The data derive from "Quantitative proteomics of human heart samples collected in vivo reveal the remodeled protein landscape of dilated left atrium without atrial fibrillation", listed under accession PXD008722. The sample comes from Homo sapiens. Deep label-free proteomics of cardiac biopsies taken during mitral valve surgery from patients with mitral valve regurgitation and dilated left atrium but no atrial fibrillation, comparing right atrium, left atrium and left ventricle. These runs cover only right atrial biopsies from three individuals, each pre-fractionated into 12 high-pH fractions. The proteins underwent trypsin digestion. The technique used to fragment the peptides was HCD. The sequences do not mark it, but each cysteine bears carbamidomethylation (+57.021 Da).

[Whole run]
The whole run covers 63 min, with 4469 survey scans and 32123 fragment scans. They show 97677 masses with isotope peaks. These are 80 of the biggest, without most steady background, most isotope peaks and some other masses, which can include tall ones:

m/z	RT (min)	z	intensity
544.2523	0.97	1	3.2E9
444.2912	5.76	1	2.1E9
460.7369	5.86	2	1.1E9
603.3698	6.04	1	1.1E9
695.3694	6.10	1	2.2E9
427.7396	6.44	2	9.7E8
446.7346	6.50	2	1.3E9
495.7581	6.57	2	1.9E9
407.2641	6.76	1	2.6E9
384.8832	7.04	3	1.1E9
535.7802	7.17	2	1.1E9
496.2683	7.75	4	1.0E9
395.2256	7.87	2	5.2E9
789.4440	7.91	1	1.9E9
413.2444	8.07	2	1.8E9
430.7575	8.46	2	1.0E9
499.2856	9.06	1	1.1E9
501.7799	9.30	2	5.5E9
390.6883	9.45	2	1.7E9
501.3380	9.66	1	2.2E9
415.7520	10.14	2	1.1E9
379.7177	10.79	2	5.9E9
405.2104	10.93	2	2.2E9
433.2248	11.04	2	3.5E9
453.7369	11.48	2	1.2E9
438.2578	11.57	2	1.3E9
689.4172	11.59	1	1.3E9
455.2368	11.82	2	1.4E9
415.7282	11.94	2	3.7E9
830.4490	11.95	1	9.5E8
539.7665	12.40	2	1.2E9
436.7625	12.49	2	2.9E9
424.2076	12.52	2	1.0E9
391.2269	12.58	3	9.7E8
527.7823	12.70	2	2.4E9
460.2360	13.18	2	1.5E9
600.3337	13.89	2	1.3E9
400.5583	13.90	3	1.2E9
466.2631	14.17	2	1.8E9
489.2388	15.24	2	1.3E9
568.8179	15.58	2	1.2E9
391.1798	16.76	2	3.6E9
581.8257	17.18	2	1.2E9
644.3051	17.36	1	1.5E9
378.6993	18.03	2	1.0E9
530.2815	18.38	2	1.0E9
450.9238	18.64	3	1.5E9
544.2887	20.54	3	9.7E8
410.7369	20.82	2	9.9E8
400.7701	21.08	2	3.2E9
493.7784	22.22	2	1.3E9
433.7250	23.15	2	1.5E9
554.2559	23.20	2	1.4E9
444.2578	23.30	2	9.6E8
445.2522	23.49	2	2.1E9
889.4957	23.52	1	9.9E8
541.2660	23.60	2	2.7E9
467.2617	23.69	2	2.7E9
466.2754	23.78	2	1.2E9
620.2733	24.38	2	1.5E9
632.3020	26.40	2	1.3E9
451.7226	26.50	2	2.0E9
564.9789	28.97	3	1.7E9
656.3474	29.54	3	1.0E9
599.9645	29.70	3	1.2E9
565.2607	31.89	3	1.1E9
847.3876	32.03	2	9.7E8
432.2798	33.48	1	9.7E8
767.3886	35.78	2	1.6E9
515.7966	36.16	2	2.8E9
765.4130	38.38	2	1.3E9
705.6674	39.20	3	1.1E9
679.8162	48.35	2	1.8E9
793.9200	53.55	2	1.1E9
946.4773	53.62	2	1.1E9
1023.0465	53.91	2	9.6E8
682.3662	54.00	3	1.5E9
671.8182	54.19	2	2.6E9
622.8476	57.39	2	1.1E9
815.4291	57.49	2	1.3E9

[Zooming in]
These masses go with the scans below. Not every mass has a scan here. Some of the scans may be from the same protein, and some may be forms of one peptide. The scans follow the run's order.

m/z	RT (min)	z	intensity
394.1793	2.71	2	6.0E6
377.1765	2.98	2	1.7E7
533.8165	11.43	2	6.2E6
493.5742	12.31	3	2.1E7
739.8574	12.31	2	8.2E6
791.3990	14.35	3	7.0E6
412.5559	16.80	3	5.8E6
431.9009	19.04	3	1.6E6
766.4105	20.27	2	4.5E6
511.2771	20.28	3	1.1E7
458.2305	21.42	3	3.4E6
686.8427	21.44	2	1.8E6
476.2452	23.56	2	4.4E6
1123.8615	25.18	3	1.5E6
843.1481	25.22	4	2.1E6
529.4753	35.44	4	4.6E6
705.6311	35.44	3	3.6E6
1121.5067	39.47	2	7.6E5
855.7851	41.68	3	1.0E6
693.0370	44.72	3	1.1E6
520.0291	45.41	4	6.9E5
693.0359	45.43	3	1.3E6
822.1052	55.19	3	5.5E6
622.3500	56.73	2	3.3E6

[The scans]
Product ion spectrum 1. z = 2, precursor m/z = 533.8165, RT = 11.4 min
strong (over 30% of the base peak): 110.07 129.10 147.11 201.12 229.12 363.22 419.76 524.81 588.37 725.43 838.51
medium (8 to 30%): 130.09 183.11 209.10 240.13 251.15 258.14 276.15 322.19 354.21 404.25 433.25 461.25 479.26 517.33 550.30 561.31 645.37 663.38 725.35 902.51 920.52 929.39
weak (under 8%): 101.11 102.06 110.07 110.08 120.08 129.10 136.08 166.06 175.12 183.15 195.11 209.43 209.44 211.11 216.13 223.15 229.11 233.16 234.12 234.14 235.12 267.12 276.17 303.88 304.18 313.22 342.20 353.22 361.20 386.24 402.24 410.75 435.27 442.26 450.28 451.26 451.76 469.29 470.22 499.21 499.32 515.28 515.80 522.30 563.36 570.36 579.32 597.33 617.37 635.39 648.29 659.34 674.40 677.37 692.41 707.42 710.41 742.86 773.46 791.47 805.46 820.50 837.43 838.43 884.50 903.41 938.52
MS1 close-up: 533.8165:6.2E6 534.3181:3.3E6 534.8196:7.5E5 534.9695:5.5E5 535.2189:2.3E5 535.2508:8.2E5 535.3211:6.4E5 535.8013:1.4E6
Marked peaks:
mz,ion
147.11,y(1) +K
276.15,y(2) +E
404.25,y(3) +K
517.33,y(4) +L
588.37,y(5) +A
725.43,y(6) +H
363.22,y(6)++
838.51,y(7) +L
419.76,y(7)++
469.29,y(8)++ +V
229.12,b(2) +EV
342.20,b(3) +L
479.26,b(4) +H
240.13,b(4)++
550.30,b(5) +A
663.38,b(6) +L
791.47,b(7) +K
920.52,b(8) +E
129.10,y(1)-H2O
130.09,y(1)-NH3
258.14,y(2)-H2O
386.24,y(3)-H2O
499.32,y(4)-H2O
570.36,y(5)-H2O
707.42,y(6)-H2O
354.21,y(6)-H2O++
820.50,y(7)-H2O
410.75,y(7)-H2O++
211.11,b(2)-H2O
461.25,b(4)-H2O
645.37,b(6)-H2O
773.46,b(7)-H2O
902.51,b(8)-H2O
451.76,b(8)-H2O++
102.06,a(1)
201.12,a(2)
451.26,a(4)
522.30,a(5)
635.39,a(6)
524.81,parent-H2O++
209.10,int(HA)
223.15,int(LH-CO)
251.15,int(LH)
313.22,int(ALK)
322.19,int(LHA)
435.27,int(LHAL)
442.26,int(ALKE)
450.28,int(HALK)
101.11,immonium K
110.07,immonium H
Rank 1: EVLHALKEK
Certainty: firm

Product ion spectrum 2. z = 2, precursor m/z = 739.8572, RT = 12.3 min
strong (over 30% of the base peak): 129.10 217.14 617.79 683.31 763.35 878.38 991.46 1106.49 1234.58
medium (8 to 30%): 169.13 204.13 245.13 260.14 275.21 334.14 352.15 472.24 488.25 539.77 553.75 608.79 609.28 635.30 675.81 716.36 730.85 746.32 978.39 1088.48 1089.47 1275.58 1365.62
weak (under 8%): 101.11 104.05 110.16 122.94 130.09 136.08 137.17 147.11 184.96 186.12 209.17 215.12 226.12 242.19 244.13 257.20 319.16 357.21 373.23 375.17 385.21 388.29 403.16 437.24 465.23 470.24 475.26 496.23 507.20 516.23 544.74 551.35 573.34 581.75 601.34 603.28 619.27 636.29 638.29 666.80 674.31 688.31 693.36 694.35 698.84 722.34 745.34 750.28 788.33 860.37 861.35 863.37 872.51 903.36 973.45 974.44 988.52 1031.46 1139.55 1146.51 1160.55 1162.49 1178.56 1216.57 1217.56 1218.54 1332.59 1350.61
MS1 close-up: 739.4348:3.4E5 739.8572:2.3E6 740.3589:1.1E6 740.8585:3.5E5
Marked peaks:
mz,ion
147.11,y(1) +K
204.13,y(2) +G
319.16,y(3) +D
475.26,y(4) +R
763.35,y(6) +QC
878.38,y(7) +D
991.46,y(8) +L
496.23,y(8)++
1106.49,y(9) +D
553.75,y(9)++
1234.58,y(10) +K
617.79,y(10)++
1365.62,y(11) +M
683.31,y(11)++
245.13,b(2) +IM
373.23,b(3) +K
488.25,b(4) +D
601.34,b(5) +L
716.36,b(6) +D
1160.55,b(9) +QCR
1275.58,b(10) +D
638.29,b(10)++
1332.59,b(11) +G
666.80,b(11)++
129.10,y(1)-H2O
130.09,y(1)-NH3
186.12,y(2)-H2O
745.34,y(6)-H2O
746.32,y(6)-NH3
860.37,y(7)-H2O
861.35,y(7)-NH3
973.45,y(8)-H2O
974.44,y(8)-NH3
1088.48,y(9)-H2O
1089.47,y(9)-NH3
544.74,y(9)-H2O++
1216.57,y(10)-H2O
1217.56,y(10)-NH3
608.79,y(10)-H2O++
609.28,y(10)-NH3++
674.31,y(11)-H2O++
470.24,b(4)-H2O
217.14,a(2)
573.34,a(5)
730.85,parent-H2O++
244.13,int(KD)
260.14,int(MK)
357.21,int(KDL)
375.17,int(MKD)
472.24,int(KDLD)
101.11,immonium K
104.05,immonium M
Rank 1: IMKDLDQCRDGK
Certainty: firm

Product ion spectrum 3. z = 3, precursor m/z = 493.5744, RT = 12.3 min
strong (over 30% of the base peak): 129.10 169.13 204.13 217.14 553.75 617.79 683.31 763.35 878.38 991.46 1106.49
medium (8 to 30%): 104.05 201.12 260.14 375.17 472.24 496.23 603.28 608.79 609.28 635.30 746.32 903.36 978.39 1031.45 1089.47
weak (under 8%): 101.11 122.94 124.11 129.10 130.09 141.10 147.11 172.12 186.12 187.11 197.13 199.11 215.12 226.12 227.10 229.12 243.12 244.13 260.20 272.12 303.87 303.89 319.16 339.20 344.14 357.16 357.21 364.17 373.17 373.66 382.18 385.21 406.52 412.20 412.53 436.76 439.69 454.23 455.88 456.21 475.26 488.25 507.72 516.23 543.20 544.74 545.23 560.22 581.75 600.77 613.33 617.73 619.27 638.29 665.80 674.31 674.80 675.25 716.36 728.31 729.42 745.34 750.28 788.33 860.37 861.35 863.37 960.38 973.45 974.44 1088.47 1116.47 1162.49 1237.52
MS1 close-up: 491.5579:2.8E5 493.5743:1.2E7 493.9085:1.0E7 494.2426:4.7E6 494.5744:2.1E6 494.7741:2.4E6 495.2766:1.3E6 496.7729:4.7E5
Same neutral mass as scan 2, at another charge and at about the same time. Shared peaks include scan 2's y(6), y(7), y(8), y(8)++, y(9), y(9)++, y(10)++ and y(11)++.
Marked peaks:
mz,ion
147.11,y(1) +K
204.13,y(2) +G
319.16,y(3) +D
475.26,y(4) +R
635.30,y(5) +C
763.35,y(6) +Q
382.18,y(6)++
878.38,y(7) +D
439.69,y(7)++
991.46,y(8) +L
496.23,y(8)++
1106.49,y(9) +D
553.75,y(9)++
617.79,y(10)++ +K
412.20,y(10)+++
683.31,y(11)++ +M
455.88,y(11)+++
488.25,b(4)
716.36,b(6) +LD
638.29,b(10)++
129.10,y(1)-H2O
130.09,y(1)-NH3
186.12,y(2)-H2O
187.11,y(2)-NH3
745.34,y(6)-H2O
746.32,y(6)-NH3
373.17,y(6)-H2O++
373.66,y(6)-NH3++
860.37,y(7)-H2O
861.35,y(7)-NH3
973.45,y(8)-H2O
1088.47,y(9)-H2O
1089.47,y(9)-NH3
544.74,y(9)-H2O++
545.23,y(9)-NH3++
608.79,y(10)-H2O++
609.28,y(10)-NH3++
674.31,y(11)-H2O++
674.80,y(11)-NH3++
217.14,a(2)
201.12,int(DL-CO)
229.12,int(DL)
244.13,int(KD)
260.14,int(MK)
344.14,int(DLD)
357.21,int(KDL)
375.17,int(MKD)
472.24,int(KDLD)
560.22,int(DQCR)
101.11,immonium K
104.05,immonium M
412.53,y(10)+++ isotope
456.21,y(11)+++ isotope
Rank 1: IMKDLDQCRDGK
Certainty: firm

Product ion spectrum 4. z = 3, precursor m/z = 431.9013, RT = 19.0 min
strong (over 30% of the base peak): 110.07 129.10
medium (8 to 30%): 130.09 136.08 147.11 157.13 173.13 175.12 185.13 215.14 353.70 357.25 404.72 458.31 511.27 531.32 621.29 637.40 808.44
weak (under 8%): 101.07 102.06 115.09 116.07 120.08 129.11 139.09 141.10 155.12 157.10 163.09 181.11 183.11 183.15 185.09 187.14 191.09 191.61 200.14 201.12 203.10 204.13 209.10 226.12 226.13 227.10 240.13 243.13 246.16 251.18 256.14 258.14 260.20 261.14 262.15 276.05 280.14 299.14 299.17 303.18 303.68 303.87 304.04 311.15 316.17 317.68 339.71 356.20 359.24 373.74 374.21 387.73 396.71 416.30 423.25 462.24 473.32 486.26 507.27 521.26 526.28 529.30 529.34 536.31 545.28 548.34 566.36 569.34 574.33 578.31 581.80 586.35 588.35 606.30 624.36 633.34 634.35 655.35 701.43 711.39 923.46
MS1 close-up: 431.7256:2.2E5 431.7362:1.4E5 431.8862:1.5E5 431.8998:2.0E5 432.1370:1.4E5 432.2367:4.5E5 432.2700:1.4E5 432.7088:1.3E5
Marked peaks:
mz,ion
175.12,y(1) +R
246.16,y(2) +A
374.21,y(3) +Q
511.27,y(4) +H
256.14,y(4)++
624.36,y(5) +I
711.39,y(6) +S
356.20,y(6)++
808.44,y(7) +P
404.72,y(7)++
923.46,y(8) +D
462.24,y(8)++
526.28,y(9)++ +K
243.13,b(2) +LE
486.26,b(4) +KD
581.80,y(10)-H2O++
215.14,a(2)
101.07,immonium Q
102.06,immonium E
110.07,immonium H
Rank 1: LEKDPSIHQAR
Certainty: firm

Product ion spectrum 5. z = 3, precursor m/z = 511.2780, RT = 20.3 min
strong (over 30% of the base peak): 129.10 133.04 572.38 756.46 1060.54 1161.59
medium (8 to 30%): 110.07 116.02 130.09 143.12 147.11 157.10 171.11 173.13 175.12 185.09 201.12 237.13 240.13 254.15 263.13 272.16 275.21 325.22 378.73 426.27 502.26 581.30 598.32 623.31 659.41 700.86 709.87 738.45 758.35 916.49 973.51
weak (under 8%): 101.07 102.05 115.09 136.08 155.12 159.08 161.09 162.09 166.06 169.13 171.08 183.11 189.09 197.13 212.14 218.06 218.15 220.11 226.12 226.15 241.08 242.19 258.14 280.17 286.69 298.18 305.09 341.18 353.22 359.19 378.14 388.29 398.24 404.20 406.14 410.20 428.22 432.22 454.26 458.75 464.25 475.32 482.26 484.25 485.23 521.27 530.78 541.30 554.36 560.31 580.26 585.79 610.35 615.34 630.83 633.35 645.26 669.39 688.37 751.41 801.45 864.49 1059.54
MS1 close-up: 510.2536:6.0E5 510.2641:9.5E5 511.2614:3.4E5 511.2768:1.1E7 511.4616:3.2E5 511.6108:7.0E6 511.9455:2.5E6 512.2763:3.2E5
Marked peaks:
mz,ion
147.11,y(1) +K
275.21,y(2) +K
388.29,y(3) +L
475.32,y(4) +S
572.38,y(5) +P
286.69,y(5)++
659.41,y(6) +S
756.46,y(7) +P
378.73,y(7)++
916.49,y(8) +C
458.75,y(8)++
973.51,y(9) +G
1060.54,y(10) +S
530.78,y(10)++
1161.59,y(11) +T
581.30,y(11)++
630.83,y(12)++ +V
709.87,y(14)++ +GT
171.11,b(2) +IG
272.16,b(3) +T
129.10,y(1)-H2O
130.09,y(1)-NH3
554.36,y(5)-H2O
738.45,y(7)-H2O
700.86,y(14)-H2O++
254.15,b(3)-H2O
353.22,b(4)-H2O
454.26,b(5)-H2O
541.30,b(6)-H2O
598.32,b(7)-H2O
758.35,b(8)-H2O
143.12,a(2)
157.10,int(PS-CO)
159.08,int(GT)
161.09,int(TS-CO)
171.08,int(TS-H2O)
173.13,int(TV-CO)
183.11,int(TV-H2O)
185.09,int(PS)
189.09,int(TS)
201.12,int(TV)
218.06,int(GC)
240.13,int(GTV-H2O)
242.19,int(LK)
258.14,int(GTV)
280.17,int(PSL-H2O)
298.18,int(PSL)
305.09,int(SGC)
359.19,int(GTVT)
406.14,int(TSGC)
426.27,int(PSLK)
482.26,int(PSPSL)
610.35,int(PSPSLK)
133.04,immonium C(cam)
Rank 1: IGTVTSGCPSPSLKK
Certainty: firm

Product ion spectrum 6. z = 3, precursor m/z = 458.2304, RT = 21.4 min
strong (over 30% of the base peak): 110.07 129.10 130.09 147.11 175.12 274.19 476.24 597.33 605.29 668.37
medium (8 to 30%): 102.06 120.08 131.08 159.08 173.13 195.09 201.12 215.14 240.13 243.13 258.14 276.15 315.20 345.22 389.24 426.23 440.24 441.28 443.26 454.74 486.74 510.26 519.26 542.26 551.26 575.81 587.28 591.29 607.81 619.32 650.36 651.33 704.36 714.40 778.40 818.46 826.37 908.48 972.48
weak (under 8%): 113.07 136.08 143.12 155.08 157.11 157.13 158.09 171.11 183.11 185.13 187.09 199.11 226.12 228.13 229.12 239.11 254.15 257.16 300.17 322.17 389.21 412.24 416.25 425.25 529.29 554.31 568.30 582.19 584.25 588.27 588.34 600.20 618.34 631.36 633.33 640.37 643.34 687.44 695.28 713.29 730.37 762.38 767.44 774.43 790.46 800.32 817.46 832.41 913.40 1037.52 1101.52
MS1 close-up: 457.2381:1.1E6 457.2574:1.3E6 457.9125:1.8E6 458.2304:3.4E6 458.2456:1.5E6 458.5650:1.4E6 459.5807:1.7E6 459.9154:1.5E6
Marked peaks:
mz,ion
147.11,y(1) +K
276.15,y(2) +E
389.24,y(3) +L
631.36,y(5) +EI
778.40,y(6) +M[Oxidation]
972.48,y(8) +GH
486.74,y(8)++
1101.52,y(9) +E
551.26,y(9)++
607.81,y(10)++ +L
651.33,y(11)++ +S
159.08,b(2) +AS
129.10,y(1)-H2O
130.09,y(1)-NH3
258.14,y(2)-H2O
714.40,y(6)-CH4SO
908.48,y(8)-CH4SO
454.74,y(8)-CH4SO++
1037.52,y(9)-CH4SO
519.26,y(9)-CH4SO++
542.26,y(9)-H2O++
575.81,y(10)-CH4SO++
619.32,y(11)-CH4SO++
254.15,b(3)-H2O
131.08,a(2)
102.06,immonium E
110.07,immonium H
Rank 1: ASLEGHM[Oxidation]EILEK
Certainty: firm
Probable second peptide in the scan: KNLSPGAVESDVR (3+, m/z 457.91): y(1) 175.12, y(2) 274.19, y(3) 389.21, b(4) 443.26, y(4) 476.24, b(6) 597.33, y(5) 605.29, b(7) 668.37, y(6) 704.36, b(8) 767.44, y(8) 832.41

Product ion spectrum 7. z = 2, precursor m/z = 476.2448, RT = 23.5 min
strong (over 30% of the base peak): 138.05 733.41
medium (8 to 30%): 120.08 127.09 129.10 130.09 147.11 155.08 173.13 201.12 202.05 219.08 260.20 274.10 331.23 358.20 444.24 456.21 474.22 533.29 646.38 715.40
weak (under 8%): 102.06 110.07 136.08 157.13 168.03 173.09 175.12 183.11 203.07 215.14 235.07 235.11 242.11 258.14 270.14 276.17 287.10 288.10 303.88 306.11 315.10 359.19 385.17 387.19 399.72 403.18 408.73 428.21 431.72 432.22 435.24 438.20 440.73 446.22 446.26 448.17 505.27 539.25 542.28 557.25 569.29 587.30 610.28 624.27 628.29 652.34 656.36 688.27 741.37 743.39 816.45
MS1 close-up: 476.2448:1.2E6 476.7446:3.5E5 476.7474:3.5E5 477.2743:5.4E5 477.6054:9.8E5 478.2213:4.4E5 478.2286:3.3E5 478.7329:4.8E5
Marked peaks:
mz,ion
147.11,y(1) +K
260.20,y(2) +L
331.23,y(3) +A
446.26,y(4) +D
533.29,y(5) +S
646.38,y(6) +L
733.41,y(7) +S
440.73,y(8)++ +M[Oxidation]
219.08,b(2) +AM[Oxidation]
306.11,b(3) +S
129.10,y(1)-H2O
130.09,y(1)-NH3
258.14,y(5)-H2O++
715.40,y(7)-H2O
358.20,y(7)-H2O++
816.45,y(8)-CH4SO
408.73,y(8)-CH4SO++
431.72,y(8)-H2O++
155.08,b(2)-CH4SO
242.11,b(3)-CH4SO
288.10,b(3)-H2O
557.25,b(6)-CH4SO
628.29,b(7)-CH4SO
741.37,b(8)-CH4SO
444.24,parent-CH4SO++
274.10,int(SDA)
387.19,int(LSDA)
403.18,int(SLSD)
Rank 1: AM[Oxidation]SLSDALK
Certainty: firm

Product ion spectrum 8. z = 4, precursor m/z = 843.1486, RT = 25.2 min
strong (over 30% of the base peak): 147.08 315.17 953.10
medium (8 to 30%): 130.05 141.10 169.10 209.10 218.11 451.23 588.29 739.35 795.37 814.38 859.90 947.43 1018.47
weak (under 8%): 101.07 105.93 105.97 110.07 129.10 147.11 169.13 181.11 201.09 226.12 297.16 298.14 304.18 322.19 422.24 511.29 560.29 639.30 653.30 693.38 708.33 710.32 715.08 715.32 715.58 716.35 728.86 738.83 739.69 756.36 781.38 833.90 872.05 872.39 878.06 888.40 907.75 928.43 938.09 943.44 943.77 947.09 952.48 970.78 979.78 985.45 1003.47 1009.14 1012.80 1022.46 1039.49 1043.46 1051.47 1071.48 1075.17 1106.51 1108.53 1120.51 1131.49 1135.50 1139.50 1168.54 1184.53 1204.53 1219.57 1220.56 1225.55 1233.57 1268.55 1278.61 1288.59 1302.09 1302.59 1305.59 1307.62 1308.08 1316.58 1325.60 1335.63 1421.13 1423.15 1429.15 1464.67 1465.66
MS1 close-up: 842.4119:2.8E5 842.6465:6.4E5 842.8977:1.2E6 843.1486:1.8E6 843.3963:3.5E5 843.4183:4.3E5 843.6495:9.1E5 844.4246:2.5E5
Marked peaks:
mz,ion
147.08,y(1) +Q
218.11,y(2) +A
315.17,y(3) +P
511.29,y(5) +PV
209.10,b(2) +HA
322.19,b(3) +L
451.23,b(4) +E
226.12,b(4)++
588.29,b(5) +H
814.38,b(7) +PE
1039.49,b(10) +PGA
1168.54,b(11) +E
1305.59,b(12) +H
653.30,b(12)++
710.32,b(13)++ +N
738.83,b(14)++ +G
795.37,b(15)++ +L
859.90,b(16)++ +E
888.40,b(17)++ +G
1051.47,b(20)++ +PND
1316.58,b(25)++
878.06,b(25)+++
1429.15,b(27)++ +PQ
953.10,b(27)+++
985.45,b(28)+++ +P
1018.47,b(29)+++ +V
130.05,y(1)-NH3
201.09,y(2)-NH3
297.16,y(3)-H2O
298.14,y(3)-NH3
1220.56,y(24)-NH3++
304.18,b(3)-H2O
1308.08,b(25)-NH3++
181.11,a(2)
560.29,a(5)
141.10,int(PA-CO)
169.10,int(PA)
422.24,int(PQPV)
101.07,immonium Q
110.07,immonium H
Rank 1: HALEHPEPGAEHNGLEGPNDSGRETPQPVPAQ picked at isotope +2
Certainty: firm

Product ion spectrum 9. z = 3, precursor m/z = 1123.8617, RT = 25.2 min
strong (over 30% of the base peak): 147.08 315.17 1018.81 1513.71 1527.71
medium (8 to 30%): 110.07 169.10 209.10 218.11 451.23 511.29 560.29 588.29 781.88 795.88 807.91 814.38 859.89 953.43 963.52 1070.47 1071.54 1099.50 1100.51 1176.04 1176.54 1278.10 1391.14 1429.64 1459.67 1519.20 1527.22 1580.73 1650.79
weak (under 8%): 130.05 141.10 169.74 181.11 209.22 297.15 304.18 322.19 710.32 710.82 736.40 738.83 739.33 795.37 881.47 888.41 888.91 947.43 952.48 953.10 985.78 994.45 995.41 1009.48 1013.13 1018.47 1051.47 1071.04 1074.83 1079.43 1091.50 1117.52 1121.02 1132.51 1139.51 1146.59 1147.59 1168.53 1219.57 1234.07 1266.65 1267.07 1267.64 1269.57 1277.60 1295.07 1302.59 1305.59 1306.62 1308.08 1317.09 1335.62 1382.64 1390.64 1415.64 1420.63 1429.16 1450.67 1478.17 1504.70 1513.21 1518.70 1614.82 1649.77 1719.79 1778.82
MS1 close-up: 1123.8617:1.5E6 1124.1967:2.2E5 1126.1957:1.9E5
Marked peaks:
mz,ion
147.08,y(1) +Q
218.11,y(2) +A
315.17,y(3) +P
511.29,y(5) +PV
736.40,y(7) +PQ
1649.77,y(16)
1778.82,y(17) +E
1277.60,y(25)++
1390.64,y(27)++ +PE
209.10,b(2) +HA
322.19,b(3) +L
451.23,b(4) +E
588.29,b(5) +H
814.38,b(7) +PE
1168.53,b(11)
1305.59,b(12) +H
710.32,b(13)++ +N
738.83,b(14)++ +G
795.37,b(15)++ +L
859.89,b(16)++ +E
888.41,b(17)++ +G
1051.47,b(20)++ +PND
1429.16,b(27)++
1527.22,b(29)++ +PV
130.05,y(1)-NH3
297.15,y(3)-H2O
1450.67,y(28)-NH3++
304.18,b(3)-H2O
1308.08,b(25)-NH3++
1420.63,b(27)-NH3++
1518.70,b(29)-NH3++
181.11,a(2)
560.29,a(5)
1117.52,parent-NH3+++
141.10,int(PA-CO)
169.10,int(PA)
110.07,immonium H
710.82,b(13)++ isotope
739.33,b(14)++ isotope
795.88,b(15)++ isotope
888.91,b(17)++ isotope
1278.10,y(25)++ isotope
1391.14,y(27)++ isotope
1519.20,b(29)-NH3++ isotope
1527.71,b(29)++ isotope
Rank 1: HALEHPEPGAEHNGLEGPNDSGRETPQPVPAQ picked at isotope +2
Certainty: good

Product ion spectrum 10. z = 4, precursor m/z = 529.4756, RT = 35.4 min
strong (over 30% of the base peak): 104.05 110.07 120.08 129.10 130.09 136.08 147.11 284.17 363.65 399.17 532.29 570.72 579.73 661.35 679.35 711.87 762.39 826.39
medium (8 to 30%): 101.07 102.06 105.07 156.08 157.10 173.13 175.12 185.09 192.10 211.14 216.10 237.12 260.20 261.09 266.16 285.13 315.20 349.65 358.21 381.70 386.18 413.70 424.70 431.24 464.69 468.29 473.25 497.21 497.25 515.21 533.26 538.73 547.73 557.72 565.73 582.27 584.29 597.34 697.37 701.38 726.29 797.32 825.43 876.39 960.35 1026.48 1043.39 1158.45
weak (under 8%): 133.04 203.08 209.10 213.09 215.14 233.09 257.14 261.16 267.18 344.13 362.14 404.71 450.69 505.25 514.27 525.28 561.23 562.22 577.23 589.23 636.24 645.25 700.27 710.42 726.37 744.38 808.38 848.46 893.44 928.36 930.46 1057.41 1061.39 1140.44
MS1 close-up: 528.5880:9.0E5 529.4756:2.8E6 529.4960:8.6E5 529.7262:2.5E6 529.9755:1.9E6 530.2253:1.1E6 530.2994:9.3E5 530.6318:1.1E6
Marked peaks:
mz,ion
147.11,y(1) +K
284.17,y(2) +H
431.24,y(3) +F
532.29,y(4) +T
679.35,y(5) +F
826.39,y(6) +M[Oxidation]
413.70,y(6)++
185.09,b(2) +PS
589.23,b(5) +QM[Oxidation]E
726.29,b(6) +H
363.65,b(6)++
797.32,b(7) +A
399.17,b(7)++
928.36,b(8) +M
464.69,b(8)++
1057.41,b(9) +E
1158.45,b(10) +T
579.73,b(10)++
645.25,b(11)++ +M
129.10,y(1)-H2O
130.09,y(1)-NH3
266.16,y(2)-H2O
514.27,y(4)-H2O
661.35,y(5)-H2O
762.39,y(6)-CH4SO
808.38,y(6)-H2O
381.70,y(6)-CH4SO++
893.44,y(7)-CH4SO
1140.44,b(10)-H2O
570.72,b(10)-H2O++
636.24,b(11)-H2O++
157.10,a(2)
561.23,a(5)
203.08,int(AM)
209.10,int(HA)
216.10,int(SQ)
233.09,int(TM)
257.14,int(FH-CO)
261.09,int(ME)
285.13,int(FH)
344.13,int(MET-H2O)
362.14,int(MET)
386.18,int(TFH)
101.07,immonium Q
102.06,immonium E
104.05,immonium M
110.07,immonium H
120.08,immonium F
Rank 1: PSQM[Oxidation]EHAMETMM[Oxidation]FTFHK
Certainty: firm

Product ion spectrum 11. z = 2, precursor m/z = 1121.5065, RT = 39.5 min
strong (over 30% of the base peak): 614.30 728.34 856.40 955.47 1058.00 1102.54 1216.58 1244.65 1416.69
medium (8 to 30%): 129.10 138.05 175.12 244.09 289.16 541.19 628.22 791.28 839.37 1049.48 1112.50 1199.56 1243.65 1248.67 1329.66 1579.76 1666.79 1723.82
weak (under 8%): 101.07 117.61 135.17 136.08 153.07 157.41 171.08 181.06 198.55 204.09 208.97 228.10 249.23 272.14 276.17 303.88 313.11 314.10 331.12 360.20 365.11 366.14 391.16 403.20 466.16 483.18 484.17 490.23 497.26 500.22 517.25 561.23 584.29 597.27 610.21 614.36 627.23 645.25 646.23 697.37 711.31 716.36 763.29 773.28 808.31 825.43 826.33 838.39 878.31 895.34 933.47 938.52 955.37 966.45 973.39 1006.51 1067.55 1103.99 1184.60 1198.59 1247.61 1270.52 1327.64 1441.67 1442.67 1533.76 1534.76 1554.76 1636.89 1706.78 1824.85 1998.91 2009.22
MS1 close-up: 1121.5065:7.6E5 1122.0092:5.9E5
Marked peaks:
mz,ion
175.12,y(1) +R
289.16,y(2) +N
403.20,y(3) +N
517.25,y(4) +N
614.30,y(5) +P
728.34,y(6) +N
856.40,y(7) +Q
955.47,y(8) +V
1102.54,y(9) +F
1216.58,y(10) +N
1329.66,y(11) +I
1416.69,y(12) +S
1579.76,y(13) +Y
1666.79,y(14) +S
1723.82,y(15) +G
1824.85,y(16) +T
1998.91,y(18) +SS
244.09,b(2) +QD
331.12,b(3) +S
826.33,b(8)
272.14,y(2)-NH3
500.22,y(4)-NH3
597.27,y(5)-NH3
711.31,y(6)-NH3
839.37,y(7)-NH3
1199.56,y(10)-NH3
1706.78,y(15)-NH3
313.11,b(3)-H2O
314.10,b(3)-NH3
645.25,b(7)-H2O
646.23,b(7)-NH3
808.31,b(8)-H2O
895.34,b(9)-H2O
1270.52,b(12)-NH3
101.07,a(1)
1112.50,parent-H2O++
136.08,immonium Y
Rank 1: QDSSTGSYSINFVQNPNNNR
Certainty: firm

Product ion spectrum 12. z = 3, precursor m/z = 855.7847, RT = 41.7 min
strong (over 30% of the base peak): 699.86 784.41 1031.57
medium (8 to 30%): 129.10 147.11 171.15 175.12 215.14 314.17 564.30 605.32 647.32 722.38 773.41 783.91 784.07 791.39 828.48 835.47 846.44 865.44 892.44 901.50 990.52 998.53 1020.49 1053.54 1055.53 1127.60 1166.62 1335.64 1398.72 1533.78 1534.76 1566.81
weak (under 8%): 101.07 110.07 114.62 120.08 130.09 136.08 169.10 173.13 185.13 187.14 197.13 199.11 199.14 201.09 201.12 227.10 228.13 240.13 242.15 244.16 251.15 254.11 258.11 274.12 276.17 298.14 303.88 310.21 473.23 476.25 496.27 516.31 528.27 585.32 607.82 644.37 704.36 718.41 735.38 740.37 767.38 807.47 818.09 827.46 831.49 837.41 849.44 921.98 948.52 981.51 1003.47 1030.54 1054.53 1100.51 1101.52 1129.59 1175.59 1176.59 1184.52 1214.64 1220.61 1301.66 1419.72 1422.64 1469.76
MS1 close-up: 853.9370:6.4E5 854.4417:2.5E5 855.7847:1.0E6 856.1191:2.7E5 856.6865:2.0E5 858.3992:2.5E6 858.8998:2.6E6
Marked peaks:
mz,ion
175.12,y(1) +R
516.31,y(4) +LLD
644.37,y(5) +Q
773.41,y(6) +E
901.50,y(7) +K
1030.54,y(8) +E
1127.60,y(9) +P
564.30,y(9)++
1214.64,y(10) +S
607.82,y(10)++
1301.66,y(11) +S
1398.72,y(12) +P
699.86,y(12)++
1469.76,y(13) +A
735.38,y(13)++
1566.81,y(14) +P
783.91,y(14)++
865.44,y(15)++ +Y
921.98,y(16)++ +L
990.52,y(17)++ +H
1175.59,y(20)++ +IQE
784.07,y(20)+++
215.14,b(2) +LT
585.32,b(5) +IQE
722.38,b(6) +H
835.47,b(7) +L
998.53,b(8) +Y
1166.62,b(10) +PA
197.13,b(2)-H2O
310.21,b(3)-H2O
981.51,b(8)-NH3
1419.72,b(13)-H2O
1129.59,b(20)-NH3++
187.14,a(2)
807.47,a(7)
849.44,parent-H2O+++
169.10,int(PA)
199.11,int(PE-CO)
227.10,int(PE)
242.15,int(IQ)
251.15,int(HL)
258.11,int(QE)
101.07,immonium Q
110.07,immonium H
136.08,immonium Y
784.41,y(20)+++ isotope
Rank 1: LTIQEHLYPAPSSPEKEQLLDR picked at isotope +1
Certainty: firm

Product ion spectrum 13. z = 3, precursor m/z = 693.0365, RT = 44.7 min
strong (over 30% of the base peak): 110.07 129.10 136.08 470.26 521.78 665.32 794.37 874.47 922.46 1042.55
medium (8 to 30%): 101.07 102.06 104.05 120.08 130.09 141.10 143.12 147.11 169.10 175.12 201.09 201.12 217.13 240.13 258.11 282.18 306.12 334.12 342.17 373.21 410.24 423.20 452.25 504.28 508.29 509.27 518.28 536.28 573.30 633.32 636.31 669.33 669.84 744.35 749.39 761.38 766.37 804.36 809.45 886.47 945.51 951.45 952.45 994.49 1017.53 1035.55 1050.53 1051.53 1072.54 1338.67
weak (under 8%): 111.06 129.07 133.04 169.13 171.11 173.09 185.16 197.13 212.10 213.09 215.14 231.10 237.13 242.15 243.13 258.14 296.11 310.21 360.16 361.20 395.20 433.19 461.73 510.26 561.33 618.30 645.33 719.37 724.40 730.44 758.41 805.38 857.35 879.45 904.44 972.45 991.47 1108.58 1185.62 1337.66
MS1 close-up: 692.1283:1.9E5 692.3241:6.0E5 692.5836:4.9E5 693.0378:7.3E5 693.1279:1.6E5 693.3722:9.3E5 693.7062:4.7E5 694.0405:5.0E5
Marked peaks:
mz,ion
147.11,y(1) +K
373.21,y(3) +PE
470.26,y(4) +P
633.32,y(5) +Y
761.38,y(6) +Q
874.47,y(7) +L
945.51,y(8) +A
1042.55,y(9) +P
521.78,y(9)++
171.11,b(2) +GL
423.20,b(4) +DH
212.10,b(4)++
536.28,b(5) +L
665.32,b(6) +E
794.37,b(7) +E
922.46,b(8) +K
461.73,b(8)++
1035.55,b(9) +I
518.28,b(9)++
129.10,y(1)-H2O
130.09,y(1)-NH3
452.25,y(4)-H2O
744.35,y(6)-NH3
904.44,b(8)-H2O
1017.53,b(9)-H2O
509.27,b(9)-H2O++
1185.62,b(11)-H2O
143.12,a(2)
258.14,a(3)
395.20,a(4)
508.29,a(5)
766.37,a(7)
141.10,int(PA-CO)
169.10,int(PA)
215.14,int(LE-CO)
242.15,int(LQ)
243.13,int(LE)
282.18,int(IPA)
410.24,int(PALQ)
573.30,int(PALQY)
101.07,immonium Q
102.06,immonium E
110.07,immonium H
136.08,immonium Y
Rank 1: GLDHLEEKIPALQYPPEK
Certainty: firm

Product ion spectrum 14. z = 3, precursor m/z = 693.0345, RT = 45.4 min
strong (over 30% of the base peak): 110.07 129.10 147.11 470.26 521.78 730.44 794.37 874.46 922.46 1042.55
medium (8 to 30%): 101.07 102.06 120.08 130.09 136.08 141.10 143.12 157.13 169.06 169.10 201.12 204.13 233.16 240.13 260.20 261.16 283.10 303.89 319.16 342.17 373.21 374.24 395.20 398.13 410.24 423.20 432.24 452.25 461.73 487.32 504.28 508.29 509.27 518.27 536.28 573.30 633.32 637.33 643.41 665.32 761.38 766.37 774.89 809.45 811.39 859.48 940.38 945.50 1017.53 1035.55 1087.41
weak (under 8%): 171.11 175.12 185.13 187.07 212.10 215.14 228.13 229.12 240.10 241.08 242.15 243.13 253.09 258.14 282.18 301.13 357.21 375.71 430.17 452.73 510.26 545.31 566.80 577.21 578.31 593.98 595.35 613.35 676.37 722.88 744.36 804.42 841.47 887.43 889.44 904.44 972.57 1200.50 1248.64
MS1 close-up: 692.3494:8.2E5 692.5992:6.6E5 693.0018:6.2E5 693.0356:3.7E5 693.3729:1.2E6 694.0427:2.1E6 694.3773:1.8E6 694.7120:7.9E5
The same precursor as scan 13. The peaks in common include that scan's y(3), y(4), y(5), y(6), y(7), y(8), y(9) and y(9)++.
Marked peaks:
mz,ion
147.11,y(1) +K
373.21,y(3) +PE
470.26,y(4) +P
633.32,y(5) +Y
761.38,y(6) +Q
874.46,y(7) +L
945.50,y(8) +A
1042.55,y(9) +P
521.78,y(9)++
171.11,b(2) +GL
423.20,b(4) +DH
212.10,b(4)++
536.28,b(5) +L
665.32,b(6) +E
794.37,b(7) +E
922.46,b(8) +K
461.73,b(8)++
1035.55,b(9) +I
518.27,b(9)++
566.80,b(10)++ +P
722.88,b(13)++ +ALQ
804.42,b(14)++ +Y
129.10,y(1)-H2O
130.09,y(1)-NH3
452.25,y(4)-H2O
744.36,y(6)-NH3
452.73,b(8)-H2O++
1017.53,b(9)-H2O
509.27,b(9)-H2O++
143.12,a(2)
258.14,a(3)
395.20,a(4)
508.29,a(5)
637.33,a(6)
766.37,a(7)
141.10,int(PA-CO)
157.13,int(AL-CO)
169.10,int(PA)
185.13,int(AL)
201.12,int(LD-CO)
215.14,int(LE-CO)
229.12,int(LD)
242.15,int(LQ)
243.13,int(LE)
253.09,int(DH)
282.18,int(IPA)
410.24,int(PALQ)
573.30,int(PALQY)
101.07,immonium Q
102.06,immonium E
110.07,immonium H
136.08,immonium Y
Rank 1: GLDHLEEKIPALQYPPEK
Certainty: firm

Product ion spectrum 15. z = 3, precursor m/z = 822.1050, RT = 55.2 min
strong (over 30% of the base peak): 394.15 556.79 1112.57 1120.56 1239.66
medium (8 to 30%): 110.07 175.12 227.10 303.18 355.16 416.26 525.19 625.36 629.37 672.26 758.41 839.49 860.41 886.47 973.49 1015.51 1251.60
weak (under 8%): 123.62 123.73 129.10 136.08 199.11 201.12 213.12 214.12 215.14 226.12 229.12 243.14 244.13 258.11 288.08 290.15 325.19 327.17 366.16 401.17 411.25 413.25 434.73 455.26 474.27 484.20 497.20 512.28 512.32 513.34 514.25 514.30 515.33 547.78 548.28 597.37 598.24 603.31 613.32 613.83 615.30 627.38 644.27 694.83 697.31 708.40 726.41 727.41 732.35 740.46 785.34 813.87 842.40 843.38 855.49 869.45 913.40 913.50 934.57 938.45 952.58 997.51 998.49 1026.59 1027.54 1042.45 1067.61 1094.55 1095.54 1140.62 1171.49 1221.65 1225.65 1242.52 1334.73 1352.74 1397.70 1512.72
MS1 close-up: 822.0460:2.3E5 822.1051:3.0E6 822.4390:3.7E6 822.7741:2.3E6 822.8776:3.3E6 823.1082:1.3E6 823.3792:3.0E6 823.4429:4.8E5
Marked peaks:
mz,ion
175.12,y(1) +R
303.18,y(2) +Q
416.26,y(3) +L
515.33,y(4) +V
629.37,y(5) +N
758.41,y(6) +E
886.47,y(7) +Q
1015.51,y(8) +E
1112.57,y(9) +P
556.79,y(9)++
1225.65,y(10) +L
1397.70,y(12) +GD
1512.72,y(13) +D
213.12,b(2) +[Acetyl]-AV
327.17,b(3) +N
455.26,b(4) +K
512.28,b(5) +G
625.36,b(6) +L
726.41,b(7) +T
839.49,b(8) +L
952.58,b(9) +L
1067.61,b(10) +D
1239.66,b(12) +GD
1352.74,b(13) +L
869.45,y(7)-NH3
434.73,y(7)-H2O++
997.51,y(8)-H2O
998.49,y(8)-NH3
1094.55,y(9)-H2O
1095.54,y(9)-NH3
547.78,y(9)-H2O++
548.28,y(9)-NH3++
708.40,b(7)-H2O
411.25,b(8)-H2O++
934.57,b(9)-H2O
1221.65,b(12)-H2O
1334.73,b(13)-H2O
597.37,a(6)
199.11,int(PE-CO)
201.12,int(LD-CO)
214.12,int(VN)
215.14,int(LT)
227.10,int(PE)
229.12,int(LD)
243.14,int(NK)
258.11,int(EQ)
288.08,int(DGD)
355.16,int(PEQ)
401.17,int(LDGD)
413.25,int(NKGL)
484.20,int(PEQE)
598.24,int(PEQEN)
697.31,int(PEQENV)
Rank 1: [Acetyl]-AVNKGLTLLDGDLPEQENVLQR
Certainty: firm

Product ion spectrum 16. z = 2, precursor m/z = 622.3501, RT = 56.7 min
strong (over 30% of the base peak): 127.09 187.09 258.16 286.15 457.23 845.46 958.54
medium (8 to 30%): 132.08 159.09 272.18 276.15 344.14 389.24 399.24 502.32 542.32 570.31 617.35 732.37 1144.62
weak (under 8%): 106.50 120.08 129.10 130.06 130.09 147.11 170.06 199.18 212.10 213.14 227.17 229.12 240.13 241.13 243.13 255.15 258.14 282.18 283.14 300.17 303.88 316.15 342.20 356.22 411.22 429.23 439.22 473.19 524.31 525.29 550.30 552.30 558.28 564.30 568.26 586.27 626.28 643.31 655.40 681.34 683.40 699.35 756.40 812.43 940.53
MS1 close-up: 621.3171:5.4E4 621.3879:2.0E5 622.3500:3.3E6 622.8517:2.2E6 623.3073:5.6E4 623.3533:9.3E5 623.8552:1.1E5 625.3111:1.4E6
Marked peaks:
mz,ion
147.11,y(1) +K
276.15,y(2) +E
389.24,y(3) +L
502.32,y(4) +I
617.35,y(5) +D
732.37,y(6) +D
845.46,y(7) +I
958.54,y(8) +L
1144.62,y(9) +W
286.15,b(2) +VW
399.24,b(3) +L
129.10,y(1)-H2O
130.09,y(1)-NH3
258.14,y(2)-H2O
300.17,y(5)-H2O++
940.53,y(8)-H2O
564.30,y(9)-NH3++
258.16,a(2)
199.18,int(LI-CO)
227.17,int(LI)
229.12,int(ID)
243.13,int(LE)
342.20,int(LID)
344.14,int(IDD)
356.22,int(ILE)
457.23,int(LIDD)
159.09,immonium W
Rank 1: VWLIDDILEK
Certainty: firm

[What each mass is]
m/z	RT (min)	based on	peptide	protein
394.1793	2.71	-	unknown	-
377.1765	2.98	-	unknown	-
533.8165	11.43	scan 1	EVLHALKEK	MAIP1
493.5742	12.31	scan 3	IMKDLDQCRDGK	S100A10
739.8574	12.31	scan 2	IMKDLDQCRDGK	S100A10
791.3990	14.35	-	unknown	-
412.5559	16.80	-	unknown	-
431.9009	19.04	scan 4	LEKDPSIHQAR	TTC1
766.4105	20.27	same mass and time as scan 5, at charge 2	IGTVTSGCPSPSLKK	AMT
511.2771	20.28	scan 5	IGTVTSGCPSPSLKK	AMT
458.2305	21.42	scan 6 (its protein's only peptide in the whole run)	ASLEGHM[Oxidation]EILEK	ANKRD2 (rests on one peptide)
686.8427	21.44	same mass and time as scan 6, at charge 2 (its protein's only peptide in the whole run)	ASLEGHM[Oxidation]EILEK	ANKRD2 (rests on one peptide)
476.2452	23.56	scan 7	AM[Oxidation]SLSDALK	PLIN1
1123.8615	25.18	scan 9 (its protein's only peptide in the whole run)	HALEHPEPGAEHNGLEGPNDSGRETPQPVPAQ picked at isotope +2	ANKRD2 (rests on one peptide)
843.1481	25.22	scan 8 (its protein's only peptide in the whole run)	HALEHPEPGAEHNGLEGPNDSGRETPQPVPAQ picked at isotope +2	ANKRD2 (rests on one peptide)
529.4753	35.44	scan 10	PSQM[Oxidation]EHAMETMM[Oxidation]FTFHK	S100A10
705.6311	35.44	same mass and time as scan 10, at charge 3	PSQM[Oxidation]EHAMETMM[Oxidation]FTFHK	S100A10
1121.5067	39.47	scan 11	QDSSTGSYSINFVQNPNNNR	TTC1
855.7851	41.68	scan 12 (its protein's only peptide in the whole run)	LTIQEHLYPAPSSPEKEQLLDR picked at isotope +1	FAM171A1 (rests on one peptide)
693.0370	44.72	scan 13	GLDHLEEKIPALQYPPEK	PLIN1
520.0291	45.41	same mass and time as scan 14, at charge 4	GLDHLEEKIPALQYPPEK	PLIN1
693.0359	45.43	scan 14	GLDHLEEKIPALQYPPEK	PLIN1
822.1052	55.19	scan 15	[Acetyl]-AVNKGLTLLDGDLPEQENVLQR	PLIN1
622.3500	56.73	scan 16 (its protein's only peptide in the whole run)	VWLIDDILEK	PUS1 (rests on one peptide)

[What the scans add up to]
- Scans 2, 3 and 10: 2 peptides of Protein S100-A10 (S100A10, P60903). These scans cover residues 2-18 and 55-66 of its 97 residues.
- Scans 4 and 11: 2 peptides of Tetratricopeptide repeat protein 1 (TTC1, Q99614). These scans cover residues 216-226 and 273-292 of its 292 residues.
- Scans 6, 8 and 9: 2 peptides of Ankyrin repeat domain-containing protein 2 (ANKRD2, Q9GZV1). These scans cover residues 188-199 and 329-360 of its 360 residues.
- Scans 7, 13, 14 and 15: 3 peptides of Perilipin-1 (PLIN1, O60240). These scans cover residues 2-23, 94-111 and 380-388 of its 522 residues.